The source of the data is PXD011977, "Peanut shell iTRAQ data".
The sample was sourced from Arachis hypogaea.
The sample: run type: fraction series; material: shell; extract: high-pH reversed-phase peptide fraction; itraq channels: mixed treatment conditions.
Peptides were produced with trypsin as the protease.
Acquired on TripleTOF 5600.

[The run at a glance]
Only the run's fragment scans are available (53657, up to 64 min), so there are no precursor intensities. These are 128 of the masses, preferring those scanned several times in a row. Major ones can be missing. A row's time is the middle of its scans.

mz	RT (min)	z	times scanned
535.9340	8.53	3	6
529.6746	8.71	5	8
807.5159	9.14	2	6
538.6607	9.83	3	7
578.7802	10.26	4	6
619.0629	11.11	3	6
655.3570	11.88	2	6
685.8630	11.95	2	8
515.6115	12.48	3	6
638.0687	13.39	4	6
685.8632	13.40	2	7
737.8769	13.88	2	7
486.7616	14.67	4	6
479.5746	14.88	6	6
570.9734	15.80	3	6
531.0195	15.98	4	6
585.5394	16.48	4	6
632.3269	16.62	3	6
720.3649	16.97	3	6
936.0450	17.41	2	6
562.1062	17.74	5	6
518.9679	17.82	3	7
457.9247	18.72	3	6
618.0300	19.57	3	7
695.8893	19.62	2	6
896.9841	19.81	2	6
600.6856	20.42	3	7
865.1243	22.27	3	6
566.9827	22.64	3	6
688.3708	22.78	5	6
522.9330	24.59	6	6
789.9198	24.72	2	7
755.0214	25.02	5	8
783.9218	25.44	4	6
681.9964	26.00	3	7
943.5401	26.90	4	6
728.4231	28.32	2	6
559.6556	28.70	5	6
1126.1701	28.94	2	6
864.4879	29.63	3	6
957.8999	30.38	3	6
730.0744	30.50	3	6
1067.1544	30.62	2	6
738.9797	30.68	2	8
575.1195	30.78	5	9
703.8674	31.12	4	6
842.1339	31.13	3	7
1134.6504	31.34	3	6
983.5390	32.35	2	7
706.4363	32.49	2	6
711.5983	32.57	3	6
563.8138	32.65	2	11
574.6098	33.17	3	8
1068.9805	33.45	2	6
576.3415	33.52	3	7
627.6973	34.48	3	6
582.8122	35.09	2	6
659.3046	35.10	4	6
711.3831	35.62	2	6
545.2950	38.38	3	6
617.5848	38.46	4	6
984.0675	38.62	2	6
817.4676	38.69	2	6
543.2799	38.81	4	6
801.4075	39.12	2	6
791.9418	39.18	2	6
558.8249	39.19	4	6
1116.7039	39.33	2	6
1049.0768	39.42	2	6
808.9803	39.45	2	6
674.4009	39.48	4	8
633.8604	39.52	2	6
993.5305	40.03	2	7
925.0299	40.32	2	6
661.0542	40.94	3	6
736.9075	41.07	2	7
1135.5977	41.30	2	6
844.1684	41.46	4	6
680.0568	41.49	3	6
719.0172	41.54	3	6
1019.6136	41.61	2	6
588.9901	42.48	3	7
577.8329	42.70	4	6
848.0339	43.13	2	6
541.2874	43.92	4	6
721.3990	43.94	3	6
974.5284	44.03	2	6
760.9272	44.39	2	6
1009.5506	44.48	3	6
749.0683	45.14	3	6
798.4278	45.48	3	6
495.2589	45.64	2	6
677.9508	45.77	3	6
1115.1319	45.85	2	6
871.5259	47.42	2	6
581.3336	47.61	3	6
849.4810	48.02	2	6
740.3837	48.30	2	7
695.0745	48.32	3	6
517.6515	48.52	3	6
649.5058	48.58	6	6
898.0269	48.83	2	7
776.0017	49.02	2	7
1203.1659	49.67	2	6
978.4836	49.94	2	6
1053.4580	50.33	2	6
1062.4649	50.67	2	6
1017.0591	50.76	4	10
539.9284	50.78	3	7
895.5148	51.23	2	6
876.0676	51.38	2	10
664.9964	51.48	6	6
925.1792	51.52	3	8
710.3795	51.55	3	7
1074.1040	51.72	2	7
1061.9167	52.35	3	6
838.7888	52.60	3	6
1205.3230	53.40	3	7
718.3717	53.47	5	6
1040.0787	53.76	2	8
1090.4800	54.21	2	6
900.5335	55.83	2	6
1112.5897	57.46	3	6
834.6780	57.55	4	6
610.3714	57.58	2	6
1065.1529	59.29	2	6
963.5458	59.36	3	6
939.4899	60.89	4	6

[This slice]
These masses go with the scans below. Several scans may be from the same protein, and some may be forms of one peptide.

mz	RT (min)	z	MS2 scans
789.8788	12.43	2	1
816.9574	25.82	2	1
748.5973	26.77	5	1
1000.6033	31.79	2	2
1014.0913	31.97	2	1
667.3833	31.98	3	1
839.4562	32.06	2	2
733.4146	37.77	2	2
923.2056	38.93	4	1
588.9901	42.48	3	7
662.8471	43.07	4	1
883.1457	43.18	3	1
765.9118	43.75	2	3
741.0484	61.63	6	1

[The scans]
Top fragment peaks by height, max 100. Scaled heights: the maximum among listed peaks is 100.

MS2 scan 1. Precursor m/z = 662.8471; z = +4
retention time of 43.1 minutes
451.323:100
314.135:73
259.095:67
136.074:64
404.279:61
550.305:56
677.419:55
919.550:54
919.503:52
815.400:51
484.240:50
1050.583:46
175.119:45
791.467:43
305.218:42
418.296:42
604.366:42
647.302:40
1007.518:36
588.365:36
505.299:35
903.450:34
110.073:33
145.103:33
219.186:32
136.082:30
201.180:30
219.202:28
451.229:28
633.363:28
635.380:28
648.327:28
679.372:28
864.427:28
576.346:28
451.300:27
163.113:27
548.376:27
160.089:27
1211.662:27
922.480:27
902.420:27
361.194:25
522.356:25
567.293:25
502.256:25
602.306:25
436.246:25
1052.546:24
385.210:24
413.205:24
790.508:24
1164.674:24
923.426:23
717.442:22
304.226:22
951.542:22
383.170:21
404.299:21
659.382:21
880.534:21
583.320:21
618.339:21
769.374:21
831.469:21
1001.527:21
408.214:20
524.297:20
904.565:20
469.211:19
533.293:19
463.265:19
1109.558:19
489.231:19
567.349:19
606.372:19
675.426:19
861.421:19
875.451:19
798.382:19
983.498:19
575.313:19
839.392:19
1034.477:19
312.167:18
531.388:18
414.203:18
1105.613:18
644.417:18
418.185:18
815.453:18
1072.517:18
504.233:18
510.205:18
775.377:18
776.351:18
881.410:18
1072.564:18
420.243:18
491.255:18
Ion assignments:
- y1, 175.119
- b1, 404.279
- b3-H2O, 588.365
- b3, 606.372
- y7, 647.302
- b4, 677.419
- b5, 790.508
- y9-NH3, 798.382
- y9, 815.400
- y10, 902.420
- b6, 919.550
- y11-H2O, 983.498
- b7, 1050.583
- y12, 1072.517
Peptide call: (itraq8)-VTTAIEMLPTDVAVSPAGTAGEGR selected as M+1
Probability: 90%

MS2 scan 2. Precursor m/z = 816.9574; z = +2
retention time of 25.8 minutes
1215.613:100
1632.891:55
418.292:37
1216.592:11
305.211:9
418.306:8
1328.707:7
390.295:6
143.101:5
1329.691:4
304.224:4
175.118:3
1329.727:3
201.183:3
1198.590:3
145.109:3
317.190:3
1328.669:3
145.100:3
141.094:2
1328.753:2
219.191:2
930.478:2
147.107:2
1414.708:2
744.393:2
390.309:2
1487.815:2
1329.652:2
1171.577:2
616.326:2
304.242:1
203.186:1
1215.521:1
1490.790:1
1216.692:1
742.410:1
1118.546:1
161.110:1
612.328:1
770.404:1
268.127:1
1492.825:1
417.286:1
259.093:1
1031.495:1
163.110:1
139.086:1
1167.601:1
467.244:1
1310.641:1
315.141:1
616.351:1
Ion assignments:
- y1, 175.118
- tag ion, 305.211
- internal WQ, 315.141
- y3, 317.190
- a1, 390.295
- b1, 418.292
- y6, 616.351
- y7, 744.393
- y8, 930.478
- y10, 1118.546
- y11-NH3, 1198.590
- y11, 1215.613
- precursor, 1632.891
Peptide call: (itraq8)-IPSTWQGIEAAR
Probability: 99%

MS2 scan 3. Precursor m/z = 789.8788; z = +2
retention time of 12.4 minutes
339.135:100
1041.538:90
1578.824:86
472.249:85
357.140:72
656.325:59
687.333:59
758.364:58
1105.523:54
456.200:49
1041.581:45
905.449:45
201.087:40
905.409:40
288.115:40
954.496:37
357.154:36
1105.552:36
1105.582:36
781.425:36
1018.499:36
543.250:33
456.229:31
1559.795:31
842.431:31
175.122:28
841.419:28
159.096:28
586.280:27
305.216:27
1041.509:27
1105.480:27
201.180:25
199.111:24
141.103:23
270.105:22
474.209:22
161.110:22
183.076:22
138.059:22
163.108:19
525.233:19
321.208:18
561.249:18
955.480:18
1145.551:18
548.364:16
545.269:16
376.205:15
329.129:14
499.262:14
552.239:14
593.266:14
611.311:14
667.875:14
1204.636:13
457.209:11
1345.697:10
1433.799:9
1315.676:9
Ion assignments:
- y1, 175.122
- b2-H2O, 183.076
- b2, 201.087
- b3-H2O, 270.105
- b3, 288.115
- b4-H2O, 357.140
- b5-H2O, 456.200
- y4, 472.249
- b5, 474.209
- b6-H2O, 543.250
- b6, 561.249
- y5, 586.280
- b7-H2O, 656.325
- y6, 687.333
- y7, 758.364
- y8, 905.409
- y9-CH4SO, 954.496
- y9, 1018.499
- y10, 1105.523
Peptide call: (ac)-SASSVSIM(ox)ATNPEAR
Probability: 99%

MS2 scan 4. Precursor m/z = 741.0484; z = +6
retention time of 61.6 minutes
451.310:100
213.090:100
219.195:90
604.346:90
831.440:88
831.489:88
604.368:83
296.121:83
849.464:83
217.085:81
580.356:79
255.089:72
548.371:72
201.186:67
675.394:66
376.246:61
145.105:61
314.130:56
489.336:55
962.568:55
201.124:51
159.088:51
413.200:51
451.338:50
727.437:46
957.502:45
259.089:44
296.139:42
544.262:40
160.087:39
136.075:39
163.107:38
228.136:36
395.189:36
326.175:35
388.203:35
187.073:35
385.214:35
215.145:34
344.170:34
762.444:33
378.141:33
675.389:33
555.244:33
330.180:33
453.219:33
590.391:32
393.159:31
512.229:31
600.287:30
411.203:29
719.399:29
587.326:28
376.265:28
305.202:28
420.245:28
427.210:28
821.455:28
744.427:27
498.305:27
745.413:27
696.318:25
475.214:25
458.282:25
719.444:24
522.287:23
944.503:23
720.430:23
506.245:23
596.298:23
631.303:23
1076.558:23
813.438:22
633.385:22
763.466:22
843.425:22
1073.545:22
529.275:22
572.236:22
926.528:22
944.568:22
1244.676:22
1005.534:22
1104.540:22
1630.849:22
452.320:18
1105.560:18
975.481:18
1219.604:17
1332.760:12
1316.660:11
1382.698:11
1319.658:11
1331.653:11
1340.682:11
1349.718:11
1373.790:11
Ion assignments:
- b1, 376.246
- internal VPDT, 413.200
- y1, 451.310
- b2, 489.336
- y6-NH3++, 544.262
- y2, 580.356
- b3, 604.368
- b4, 675.394
- y3, 727.437
- b5-H2O, 744.427
- b5, 762.444
- b6-H2O, 831.440
- b6, 849.464
- y5, 957.502
- y6, 1104.540
- b10-H2O, 1244.676
- b11, 1349.718
Peptide call: (itraq8)-ALDASSIQTASTTELDAVSAFSEIVPDTVIFDDFEK(itraq8)
Probability: 90%

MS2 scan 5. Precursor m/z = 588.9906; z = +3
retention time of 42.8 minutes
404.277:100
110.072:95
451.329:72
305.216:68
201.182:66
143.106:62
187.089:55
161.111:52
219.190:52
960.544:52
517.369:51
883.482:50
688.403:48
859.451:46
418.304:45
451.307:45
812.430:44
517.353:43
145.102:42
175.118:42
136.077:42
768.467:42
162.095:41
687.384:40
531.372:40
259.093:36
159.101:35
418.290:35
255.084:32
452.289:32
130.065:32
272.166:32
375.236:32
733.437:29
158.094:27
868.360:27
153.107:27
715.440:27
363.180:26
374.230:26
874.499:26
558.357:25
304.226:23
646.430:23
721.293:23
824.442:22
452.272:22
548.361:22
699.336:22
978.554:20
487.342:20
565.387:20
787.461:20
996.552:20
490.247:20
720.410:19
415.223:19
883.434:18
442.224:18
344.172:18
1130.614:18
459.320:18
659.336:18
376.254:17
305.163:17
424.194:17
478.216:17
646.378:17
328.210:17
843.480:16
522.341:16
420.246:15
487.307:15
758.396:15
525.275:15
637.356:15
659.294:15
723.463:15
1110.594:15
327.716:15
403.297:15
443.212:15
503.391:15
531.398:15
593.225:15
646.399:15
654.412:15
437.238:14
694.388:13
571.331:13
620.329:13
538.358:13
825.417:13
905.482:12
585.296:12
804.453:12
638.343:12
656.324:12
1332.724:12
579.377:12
Ion assignments:
- y1-NH3, 158.094
- y1, 175.118
- y3, 375.236
- b1, 418.290
- a2, 503.391
- b2, 531.372
- y5-H2O, 571.331
- b3, 646.399
- y6, 688.403
- b4-H2O, 715.440
- b4, 733.437
- y7, 787.461
- y8, 874.499
- b7-H2O, 960.544
- b7, 978.554
Peptide call: (itraq8)-LLDSASSVVVDTVR
Probability: 99%

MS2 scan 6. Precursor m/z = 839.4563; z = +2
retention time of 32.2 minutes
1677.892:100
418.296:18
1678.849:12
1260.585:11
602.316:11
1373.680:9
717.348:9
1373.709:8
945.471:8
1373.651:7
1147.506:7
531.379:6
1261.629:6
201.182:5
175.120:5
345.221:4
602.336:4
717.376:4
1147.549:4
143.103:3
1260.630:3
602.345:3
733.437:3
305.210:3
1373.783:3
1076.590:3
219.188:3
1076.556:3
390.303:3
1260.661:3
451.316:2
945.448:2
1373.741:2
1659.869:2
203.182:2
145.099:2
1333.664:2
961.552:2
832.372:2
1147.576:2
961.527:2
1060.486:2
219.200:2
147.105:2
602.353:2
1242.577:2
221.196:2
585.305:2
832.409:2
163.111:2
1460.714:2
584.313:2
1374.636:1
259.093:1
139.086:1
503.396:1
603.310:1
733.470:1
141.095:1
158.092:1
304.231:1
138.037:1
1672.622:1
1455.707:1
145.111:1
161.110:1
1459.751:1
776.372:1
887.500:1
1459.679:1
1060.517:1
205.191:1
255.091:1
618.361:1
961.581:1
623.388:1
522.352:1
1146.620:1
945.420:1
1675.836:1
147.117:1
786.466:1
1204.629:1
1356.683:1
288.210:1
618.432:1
Ion assignments:
- y1-NH3, 158.092
- y1, 175.120
- tag ion, 305.210
- y3, 345.221
- a1, 390.303
- b1, 418.296
- a2, 503.396
- b2, 531.379
- y5-H2O, 584.313
- y5-NH3, 585.305
- y5, 602.316
- y6, 717.348
- b4, 733.437
- y7, 832.372
- y8, 945.471
- b6, 961.552
- y9, 1060.486
- b7, 1076.590
- y10, 1147.506
- b8, 1204.629
- y11-H2O, 1242.577
- y11, 1260.585
- b9, 1333.664
- b10-NH3, 1373.680
- precursor, 1677.892
Peptide call: (itraq8)-LLSDIDDQEGLR
Probability: 99%

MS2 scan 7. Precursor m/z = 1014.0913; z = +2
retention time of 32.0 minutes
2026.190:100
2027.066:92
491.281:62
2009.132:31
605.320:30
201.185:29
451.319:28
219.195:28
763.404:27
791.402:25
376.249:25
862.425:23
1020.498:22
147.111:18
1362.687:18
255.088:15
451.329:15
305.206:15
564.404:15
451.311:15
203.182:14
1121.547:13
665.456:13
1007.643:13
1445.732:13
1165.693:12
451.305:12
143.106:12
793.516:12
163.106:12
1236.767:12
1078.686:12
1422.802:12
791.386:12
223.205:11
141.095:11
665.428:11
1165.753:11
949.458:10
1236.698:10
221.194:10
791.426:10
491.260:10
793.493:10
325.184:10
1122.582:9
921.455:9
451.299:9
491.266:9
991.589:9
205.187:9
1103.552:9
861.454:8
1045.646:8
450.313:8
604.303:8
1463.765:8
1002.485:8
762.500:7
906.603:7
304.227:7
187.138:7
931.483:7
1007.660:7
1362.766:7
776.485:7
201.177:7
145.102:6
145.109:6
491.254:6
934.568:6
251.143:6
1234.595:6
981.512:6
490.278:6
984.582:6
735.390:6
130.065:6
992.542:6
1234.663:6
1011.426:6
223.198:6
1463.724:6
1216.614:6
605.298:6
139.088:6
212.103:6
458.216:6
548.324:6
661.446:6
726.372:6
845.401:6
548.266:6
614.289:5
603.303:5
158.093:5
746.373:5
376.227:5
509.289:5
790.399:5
Ion assignments:
- b1, 376.249
- y1, 451.319
- b2, 491.281
- y2, 564.404
- b3, 605.320
- y3, 665.456
- a4, 763.404
- y4-NH3, 776.485
- b4, 791.402
- y4, 793.516
- b5-NH3, 845.401
- b5, 862.425
- y5, 906.603
- b6, 949.458
- b7-H2O, 1002.485
- y6, 1007.643
- b7, 1020.498
- y7, 1078.686
- b8-H2O, 1103.552
- b8, 1121.547
- y8, 1165.693
- b9-H2O, 1216.614
- y9, 1236.767
- b10, 1362.687
- y10, 1422.802
- b11-H2O, 1445.732
- b11, 1463.724
Peptide call: (itraq8)-ADNWASATIQTLK(itraq8)
Probability: 99%

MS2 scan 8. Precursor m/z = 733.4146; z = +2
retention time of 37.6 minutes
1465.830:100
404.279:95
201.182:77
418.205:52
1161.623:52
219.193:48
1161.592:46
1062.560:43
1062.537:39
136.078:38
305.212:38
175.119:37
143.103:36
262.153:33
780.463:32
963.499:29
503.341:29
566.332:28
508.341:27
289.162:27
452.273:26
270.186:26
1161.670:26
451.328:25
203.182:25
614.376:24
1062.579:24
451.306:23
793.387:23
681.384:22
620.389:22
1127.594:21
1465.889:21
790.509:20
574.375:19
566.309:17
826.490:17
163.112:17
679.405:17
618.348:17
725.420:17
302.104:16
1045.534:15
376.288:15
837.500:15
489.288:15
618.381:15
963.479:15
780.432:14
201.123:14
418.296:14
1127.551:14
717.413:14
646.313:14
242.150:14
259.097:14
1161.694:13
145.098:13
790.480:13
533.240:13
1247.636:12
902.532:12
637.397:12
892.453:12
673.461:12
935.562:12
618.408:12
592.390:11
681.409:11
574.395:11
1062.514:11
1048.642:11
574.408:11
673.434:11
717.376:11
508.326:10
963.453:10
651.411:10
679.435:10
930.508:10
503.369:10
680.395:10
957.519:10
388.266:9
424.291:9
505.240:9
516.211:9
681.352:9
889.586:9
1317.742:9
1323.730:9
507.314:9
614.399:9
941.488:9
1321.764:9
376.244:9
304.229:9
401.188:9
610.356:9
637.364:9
Ion assignments:
- y1, 175.119
- y2, 289.162
- tag ion, 305.212
- a1, 376.288
- b1, 404.279
- y3, 418.205
- b2, 503.341
- y4-NH3, 516.211
- y4, 533.240
- b3, 574.395
- y5, 646.313
- b4, 673.461
- y6, 793.387
- y7, 892.453
- y8, 963.499
- y9-NH3, 1045.534
- b7, 1048.642
- y9, 1062.560
- precursor, 1465.830
Peptide call: (itraq8)-VVAVFIDENR
Probability: 99%

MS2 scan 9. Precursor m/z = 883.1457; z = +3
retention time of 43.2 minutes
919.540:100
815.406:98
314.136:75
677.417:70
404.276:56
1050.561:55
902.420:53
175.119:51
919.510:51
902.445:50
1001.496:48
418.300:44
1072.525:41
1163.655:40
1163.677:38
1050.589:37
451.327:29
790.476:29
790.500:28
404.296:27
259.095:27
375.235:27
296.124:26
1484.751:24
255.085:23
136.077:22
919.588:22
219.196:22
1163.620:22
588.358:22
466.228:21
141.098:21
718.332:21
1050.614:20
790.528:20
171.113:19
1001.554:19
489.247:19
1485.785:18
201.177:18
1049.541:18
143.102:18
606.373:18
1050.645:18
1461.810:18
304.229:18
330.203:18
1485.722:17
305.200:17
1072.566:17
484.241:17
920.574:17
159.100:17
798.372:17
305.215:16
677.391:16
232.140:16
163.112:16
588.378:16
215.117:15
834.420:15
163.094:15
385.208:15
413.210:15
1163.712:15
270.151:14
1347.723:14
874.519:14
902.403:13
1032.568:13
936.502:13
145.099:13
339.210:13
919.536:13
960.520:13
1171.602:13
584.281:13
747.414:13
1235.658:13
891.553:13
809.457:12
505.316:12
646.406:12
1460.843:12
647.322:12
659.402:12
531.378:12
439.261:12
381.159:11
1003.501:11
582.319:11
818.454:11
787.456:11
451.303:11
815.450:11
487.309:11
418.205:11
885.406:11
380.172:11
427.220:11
Ion assignments:
- y1, 175.119
- y2-NH3, 215.117
- y2, 232.140
- internal PTD-H2O, 296.124
- tag ion, 305.215
- internal PTD, 314.136
- internal DVAV, 385.208
- b1, 404.276
- y4, 418.205
- internal LPTD, 427.220
- internal PTDVA, 484.241
- b2-H2O, 487.309
- y5, 489.247
- b3-H2O, 588.358
- b3, 606.373
- y7, 647.322
- b4-H2O, 659.402
- b4, 677.417
- b5, 790.500
- y9-NH3, 798.372
- y9, 815.406
- y10-NH3, 885.406
- y10, 902.420
- b6, 919.540
- y11, 1001.496
- b7-H2O, 1032.568
- b7, 1050.589
- y12, 1072.525
- b8, 1163.655
- y13, 1171.602
- y16, 1484.751
Peptide call: (itraq8)-VTTAIEMLPTDVAVSPAGTAGEGR
Probability: 99%

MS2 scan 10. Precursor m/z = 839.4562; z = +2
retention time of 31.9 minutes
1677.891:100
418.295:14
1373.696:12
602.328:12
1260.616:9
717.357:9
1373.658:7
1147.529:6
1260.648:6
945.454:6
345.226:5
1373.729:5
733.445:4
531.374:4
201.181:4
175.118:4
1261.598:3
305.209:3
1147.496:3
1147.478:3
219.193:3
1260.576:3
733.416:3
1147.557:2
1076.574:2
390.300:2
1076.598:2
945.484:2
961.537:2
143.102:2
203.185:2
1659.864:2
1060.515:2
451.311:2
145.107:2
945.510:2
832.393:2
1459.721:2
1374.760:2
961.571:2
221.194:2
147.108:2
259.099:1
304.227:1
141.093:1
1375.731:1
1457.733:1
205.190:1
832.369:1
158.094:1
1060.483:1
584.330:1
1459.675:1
The same precursor as scan 6 and at about the same time. Shared peaks include scan 6's y1, y3, y5, y6, y7, y8, y9 and y10.
Ion assignments:
- y1-NH3, 158.094
- y1, 175.118
- tag ion, 305.209
- y3, 345.226
- a1, 390.300
- b1, 418.295
- b2, 531.374
- y5, 602.328
- y6, 717.357
- b4, 733.445
- y7, 832.369
- y8, 945.454
- b6, 961.537
- y9, 1060.483
- b7, 1076.574
- y10, 1147.529
- y11, 1260.616
- b10-NH3, 1373.658
- precursor, 1677.891
Peptide call: (itraq8)-LLSDIDDQEGLR
Probability: 99%

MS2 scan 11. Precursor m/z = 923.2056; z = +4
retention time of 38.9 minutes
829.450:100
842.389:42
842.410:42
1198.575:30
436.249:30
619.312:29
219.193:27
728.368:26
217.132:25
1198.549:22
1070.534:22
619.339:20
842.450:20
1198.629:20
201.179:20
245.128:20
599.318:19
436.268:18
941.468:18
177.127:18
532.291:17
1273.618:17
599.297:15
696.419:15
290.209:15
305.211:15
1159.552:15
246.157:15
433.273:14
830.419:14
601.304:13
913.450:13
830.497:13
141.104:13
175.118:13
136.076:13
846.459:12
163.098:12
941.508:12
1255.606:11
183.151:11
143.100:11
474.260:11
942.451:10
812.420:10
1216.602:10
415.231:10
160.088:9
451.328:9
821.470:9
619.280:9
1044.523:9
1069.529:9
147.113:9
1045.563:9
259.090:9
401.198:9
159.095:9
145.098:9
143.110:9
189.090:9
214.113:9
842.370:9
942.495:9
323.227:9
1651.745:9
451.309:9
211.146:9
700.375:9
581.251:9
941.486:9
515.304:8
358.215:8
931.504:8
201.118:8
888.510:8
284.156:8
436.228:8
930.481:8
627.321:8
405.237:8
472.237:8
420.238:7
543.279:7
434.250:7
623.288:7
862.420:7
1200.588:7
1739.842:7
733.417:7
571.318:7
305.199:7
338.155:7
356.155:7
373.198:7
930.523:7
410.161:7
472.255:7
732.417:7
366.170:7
Ion assignments:
- immonium Y, 136.076
- y1, 175.118
- y2, 246.157
- tag ion, 305.211
- internal PFL, 358.215
- y8++, 415.231
- b1, 436.249
- internal PFLN, 472.255
- y5, 532.291
- a2, 571.318
- b2, 599.318
- y6-H2O, 601.304
- y6, 619.312
- a3, 700.375
- b3, 728.368
- y8-NH3, 812.420
- y8, 829.450
- b4, 842.410
- b5, 941.468
- b6, 1069.529
- y11, 1159.552
- b7, 1198.575
- y12, 1216.602
- y13-H2O, 1255.606
- y13, 1273.618
Peptide call: (itraq8)-MYENVQEPFLNATTMAGNTGGNN(deam)TPLSGTQAR
Probability: 45%
Next best: (itraq8)-MYENVQEPFLNATTMAGNTGGN(deam)NTPLSGTQAR, 40%; none of these, 15%

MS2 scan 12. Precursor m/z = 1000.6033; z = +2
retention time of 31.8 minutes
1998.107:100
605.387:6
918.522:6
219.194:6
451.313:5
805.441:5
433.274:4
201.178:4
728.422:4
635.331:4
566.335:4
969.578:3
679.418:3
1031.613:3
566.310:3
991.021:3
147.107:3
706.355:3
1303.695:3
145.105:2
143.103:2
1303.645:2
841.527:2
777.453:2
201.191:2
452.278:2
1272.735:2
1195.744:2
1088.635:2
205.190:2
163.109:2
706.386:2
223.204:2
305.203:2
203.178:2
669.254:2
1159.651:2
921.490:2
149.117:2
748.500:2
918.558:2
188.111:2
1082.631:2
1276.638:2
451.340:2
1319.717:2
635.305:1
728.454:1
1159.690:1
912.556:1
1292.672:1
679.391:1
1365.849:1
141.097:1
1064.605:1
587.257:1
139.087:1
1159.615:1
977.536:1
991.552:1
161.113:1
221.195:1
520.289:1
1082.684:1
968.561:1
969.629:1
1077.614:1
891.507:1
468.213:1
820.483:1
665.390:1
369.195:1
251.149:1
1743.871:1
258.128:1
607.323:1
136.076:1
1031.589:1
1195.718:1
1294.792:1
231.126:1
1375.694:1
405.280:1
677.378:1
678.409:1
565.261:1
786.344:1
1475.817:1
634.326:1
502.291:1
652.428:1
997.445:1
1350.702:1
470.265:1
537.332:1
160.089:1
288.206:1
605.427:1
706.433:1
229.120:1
Ion assignments:
- immonium Y, 136.076
- a1, 405.280
- b1, 433.274
- y1, 451.313
- b2-H2O, 502.291
- b3, 635.331
- b4, 706.355
- y4, 728.422
- b5, 805.441
- y6, 912.556
- b6, 918.522
- y7, 969.578
- b7, 1031.613
- y8, 1082.631
- b8, 1088.635
- b9, 1159.651
- y9, 1195.744
- b10, 1272.735
- y10, 1294.792
- y11, 1365.849
Peptide call: (itraq8)-QSDAVLLGAIGGYK(itraq8)
Probability: 99%

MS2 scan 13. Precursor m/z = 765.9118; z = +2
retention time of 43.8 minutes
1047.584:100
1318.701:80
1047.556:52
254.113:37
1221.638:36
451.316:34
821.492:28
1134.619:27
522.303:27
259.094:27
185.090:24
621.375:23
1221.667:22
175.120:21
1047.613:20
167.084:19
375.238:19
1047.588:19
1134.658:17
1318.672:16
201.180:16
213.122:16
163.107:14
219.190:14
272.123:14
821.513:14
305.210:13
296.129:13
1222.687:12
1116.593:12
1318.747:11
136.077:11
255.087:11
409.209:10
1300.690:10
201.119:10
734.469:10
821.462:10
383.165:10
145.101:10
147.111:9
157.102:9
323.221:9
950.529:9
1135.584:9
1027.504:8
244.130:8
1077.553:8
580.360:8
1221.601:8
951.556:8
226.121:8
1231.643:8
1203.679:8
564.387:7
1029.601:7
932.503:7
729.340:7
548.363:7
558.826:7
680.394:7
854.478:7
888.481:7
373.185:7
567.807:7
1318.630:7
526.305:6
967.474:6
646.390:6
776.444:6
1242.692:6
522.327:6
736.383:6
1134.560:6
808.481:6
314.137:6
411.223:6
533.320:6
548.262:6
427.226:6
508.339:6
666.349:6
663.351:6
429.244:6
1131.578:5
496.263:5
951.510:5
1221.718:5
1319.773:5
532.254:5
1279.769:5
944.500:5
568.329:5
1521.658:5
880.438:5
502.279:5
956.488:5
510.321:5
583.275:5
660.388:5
Ion assignments:
- y1, 175.120
- b2, 213.122
- internal PSS-H2O, 254.113
- internal PSS, 272.123
- internal SPE, 314.137
- y3, 375.238
- y4, 522.303
- y10++, 567.807
- y5, 621.375
- y6, 734.469
- y7, 821.492
- y8-H2O, 932.503
- y8, 950.529
- y9, 1047.584
- y10-H2O, 1116.593
- y10, 1134.619
- y11, 1221.638
- y12-H2O, 1300.690
- y12, 1318.701
Peptide call: (ac)-AVPSSPESLVFTVR
Probability: 99%

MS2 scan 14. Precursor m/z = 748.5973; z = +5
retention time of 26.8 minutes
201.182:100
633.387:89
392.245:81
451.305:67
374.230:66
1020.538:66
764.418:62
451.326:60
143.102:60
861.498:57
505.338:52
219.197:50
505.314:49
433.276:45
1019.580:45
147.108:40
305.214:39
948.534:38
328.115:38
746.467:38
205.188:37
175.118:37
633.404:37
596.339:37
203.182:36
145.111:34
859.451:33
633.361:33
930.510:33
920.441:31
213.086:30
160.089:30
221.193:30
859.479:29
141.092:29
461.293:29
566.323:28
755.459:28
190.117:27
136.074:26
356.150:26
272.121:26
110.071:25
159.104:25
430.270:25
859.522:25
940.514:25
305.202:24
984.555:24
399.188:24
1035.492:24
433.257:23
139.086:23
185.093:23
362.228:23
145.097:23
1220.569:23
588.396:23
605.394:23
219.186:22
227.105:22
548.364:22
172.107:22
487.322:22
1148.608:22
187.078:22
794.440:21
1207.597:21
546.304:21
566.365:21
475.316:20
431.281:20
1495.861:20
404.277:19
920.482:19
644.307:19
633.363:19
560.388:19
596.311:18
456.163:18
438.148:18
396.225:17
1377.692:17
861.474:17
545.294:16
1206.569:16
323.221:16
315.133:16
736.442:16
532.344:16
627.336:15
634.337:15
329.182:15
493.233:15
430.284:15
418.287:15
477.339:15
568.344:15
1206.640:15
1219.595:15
Ion assignments:
- tag ion, 305.214
- internal PDD, 328.115
- b1, 392.245
- y1, 451.326
- a2, 477.339
- b2-H2O, 487.322
- b2, 505.338
- a3, 605.394
- b3, 633.387
- b4, 746.467
- internal PDDVK(itraq8), 859.479
- b5, 861.498
- b6-H2O, 930.510
- b6, 948.534
- b7, 1019.580
- y6, 1020.538
- b8, 1148.608
- b10, 1377.692
Peptide call: (itraq8)-SLQLDSAEDNN(deam)GVVIPDDVK(itraq8)PEEVDK(itraq8)
Probability: 60%
Next best: (itraq8)-SLQLDSAEDNNGVVIPDDVK(itraq8)PEEVDK(itraq8) selected as M+1, 20%; (itraq8)-SLQLDSAEDN(deam)NGVVIPDDVK(itraq8)PEEVDK(itraq8), 5%

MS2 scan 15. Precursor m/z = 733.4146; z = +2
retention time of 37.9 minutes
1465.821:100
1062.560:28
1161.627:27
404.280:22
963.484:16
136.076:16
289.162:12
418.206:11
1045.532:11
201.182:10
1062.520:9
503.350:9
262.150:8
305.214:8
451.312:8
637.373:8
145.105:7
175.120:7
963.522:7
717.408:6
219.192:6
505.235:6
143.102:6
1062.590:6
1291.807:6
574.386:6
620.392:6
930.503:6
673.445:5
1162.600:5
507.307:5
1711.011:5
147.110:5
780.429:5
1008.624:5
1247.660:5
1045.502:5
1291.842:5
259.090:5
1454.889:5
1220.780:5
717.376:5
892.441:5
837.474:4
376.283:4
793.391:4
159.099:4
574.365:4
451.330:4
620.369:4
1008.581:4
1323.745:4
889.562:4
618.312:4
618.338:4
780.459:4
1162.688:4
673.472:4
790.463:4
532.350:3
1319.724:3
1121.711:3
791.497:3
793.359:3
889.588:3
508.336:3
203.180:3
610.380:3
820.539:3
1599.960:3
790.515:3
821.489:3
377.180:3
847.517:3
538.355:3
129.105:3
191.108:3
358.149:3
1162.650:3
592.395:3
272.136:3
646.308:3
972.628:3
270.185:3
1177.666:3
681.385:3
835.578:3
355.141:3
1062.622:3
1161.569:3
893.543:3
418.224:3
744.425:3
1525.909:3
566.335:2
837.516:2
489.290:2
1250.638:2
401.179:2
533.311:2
Same precursor as scan 8 and at about the same time. Shared peaks include scan 8's y1, y2, y3, y5, y6, y7, y8 and y9.
Ion assignments:
- y1, 175.120
- y2-NH3, 272.136
- y2, 289.162
- tag ion, 305.214
- a1, 376.283
- y3-NH3, 401.179
- b1, 404.280
- y3, 418.206
- b2, 503.350
- b3, 574.386
- y5, 646.308
- b4, 673.445
- y6, 793.391
- b5, 820.539
- y7, 892.441
- y8, 963.484
- y9-NH3, 1045.532
- y9, 1062.560
- b8, 1177.666
Peptide call: (itraq8)-VVAVFIDENR
Probability: 99%
Probable second peptide in the scan: (itraq8)-K(itraq8)VGDLVAYAGQPMGSYAEEQILPADK(itraq8), charge 5, m/z 733.40; its peaks: y5 847.517, b4 1008.624, b5 1121.711, b6 1220.780, b8 1454.889

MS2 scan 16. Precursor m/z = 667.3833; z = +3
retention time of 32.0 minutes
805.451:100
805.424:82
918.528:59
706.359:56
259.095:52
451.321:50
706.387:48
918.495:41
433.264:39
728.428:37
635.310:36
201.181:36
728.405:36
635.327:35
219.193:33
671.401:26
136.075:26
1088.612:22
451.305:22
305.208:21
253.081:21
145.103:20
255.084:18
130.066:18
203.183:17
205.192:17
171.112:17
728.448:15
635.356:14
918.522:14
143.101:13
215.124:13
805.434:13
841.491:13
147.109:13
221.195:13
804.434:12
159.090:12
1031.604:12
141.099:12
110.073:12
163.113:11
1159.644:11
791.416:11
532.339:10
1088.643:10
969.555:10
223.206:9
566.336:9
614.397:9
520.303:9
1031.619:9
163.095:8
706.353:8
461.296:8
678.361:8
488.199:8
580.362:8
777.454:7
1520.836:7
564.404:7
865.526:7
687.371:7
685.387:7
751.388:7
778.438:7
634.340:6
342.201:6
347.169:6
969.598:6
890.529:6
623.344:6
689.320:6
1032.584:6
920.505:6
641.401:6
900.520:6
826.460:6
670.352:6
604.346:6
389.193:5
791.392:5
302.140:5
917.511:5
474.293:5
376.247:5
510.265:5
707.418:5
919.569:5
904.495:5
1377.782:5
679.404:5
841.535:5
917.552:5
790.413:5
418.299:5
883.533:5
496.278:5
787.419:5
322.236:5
The same neutral mass as scan 12, in a different charge state and at about the same time. Recurring here: that scan's b4, b5, b6, b7, b8, b9, y1 and y4.
Ion assignments:
- immonium Y, 136.075
- b1, 433.264
- y1, 451.321
- b2, 520.303
- b3, 635.327
- y3, 671.401
- b4, 706.359
- y4, 728.428
- b5-H2O, 787.419
- b5, 805.434
- b6-H2O, 900.520
- b6, 918.522
- y7, 969.555
- b7, 1031.604
- b8, 1088.612
- b9, 1159.644
Peptide call: (itraq8)-QSDAVLLGAIGGYK(itraq8)
Probability: 99%

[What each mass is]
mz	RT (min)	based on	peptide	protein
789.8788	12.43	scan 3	(ac)-SASSVSIM(ox)ATNPEAR	SUN domain-containing protein (A0A445EJN7)
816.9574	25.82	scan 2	(itraq8)-IPSTWQGIEAAR	transaldolase (A0A445ASR2)
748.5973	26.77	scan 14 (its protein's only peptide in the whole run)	(itraq8)-SLQLDSAEDNN(deam)GVVIPDDVK(itraq8)PEEVDK(itraq8) (uncertain)	Tr-type G domain-containing protein (A0A445DNE3) (rests on one peptide)
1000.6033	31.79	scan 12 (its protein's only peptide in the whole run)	(itraq8)-QSDAVLLGAIGGYK(itraq8)	Isopropylmalate dehydrogenase-like domain-containing protein (A0A445AXK2) (rests on one peptide)
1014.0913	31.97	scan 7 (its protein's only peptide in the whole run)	(itraq8)-ADNWASATIQTLK(itraq8)	3-hydroxyisobutyryl-CoA hydrolase (A0A445BND1) (rests on one peptide)
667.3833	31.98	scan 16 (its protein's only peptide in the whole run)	(itraq8)-QSDAVLLGAIGGYK(itraq8)	Isopropylmalate dehydrogenase-like domain-containing protein (A0A445AXK2) (rests on one peptide)
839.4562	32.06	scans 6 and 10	(itraq8)-LLSDIDDQEGLR	Benzyl alcohol O-benzoyltransferase (A0A444XZD6)
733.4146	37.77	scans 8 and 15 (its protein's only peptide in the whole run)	(itraq8)-VVAVFIDENR	Tr-type G domain-containing protein (A0A445DNE3) (rests on one peptide)
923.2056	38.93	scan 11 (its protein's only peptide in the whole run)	(itraq8)-MYENVQEPFLNATTMAGNTGGNN(deam)TPLSGTQAR (uncertain)	Ubiquitin domain-containing protein (A0A445EU36) (rests on one peptide)
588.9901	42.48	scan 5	(itraq8)-LLDSASSVVVDTVR	SUN domain-containing protein (A0A445EJN7)
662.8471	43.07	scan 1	(itraq8)-VTTAIEMLPTDVAVSPAGTAGEGR selected as M+1	SUN domain-containing protein (A0A445EJN7)
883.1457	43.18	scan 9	(itraq8)-VTTAIEMLPTDVAVSPAGTAGEGR	SUN domain-containing protein (A0A445EJN7)
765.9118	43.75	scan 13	(ac)-AVPSSPESLVFTVR	Benzyl alcohol O-benzoyltransferase (A0A444XZD6)
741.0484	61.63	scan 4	(itraq8)-ALDASSIQTASTTELDAVSAFSEIVPDTVIFDDFEK(itraq8)	transaldolase (A0A445ASR2)

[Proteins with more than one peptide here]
- Scans 1, 3, 5 and 9: 3 peptides of SUN domain-containing protein (Ahy_A01g000149, A0A445EJN7). These scans cover residues 2-16, 23-46 and 411-424 of its 460 residues.
- Scans 2 and 4: 2 peptides of transaldolase (Ahy_B01g053827, A0A445ASR2). These scans cover residues 52-87 and 197-208 of its 417 residues.
- Scans 6, 10 and 13: 2 peptides of Benzyl alcohol O-benzoyltransferase (Ahy_B08g089998, A0A444XZD6). These scans cover residues 2-15 and 34-45 of its 462 residues.
- Scans 8, 14 and 15: 2 peptides of Tr-type G domain-containing protein (Ahy_A03g010752, A0A445DNE3). These scans cover residues 9-34 and 358-367 of its 792 residues.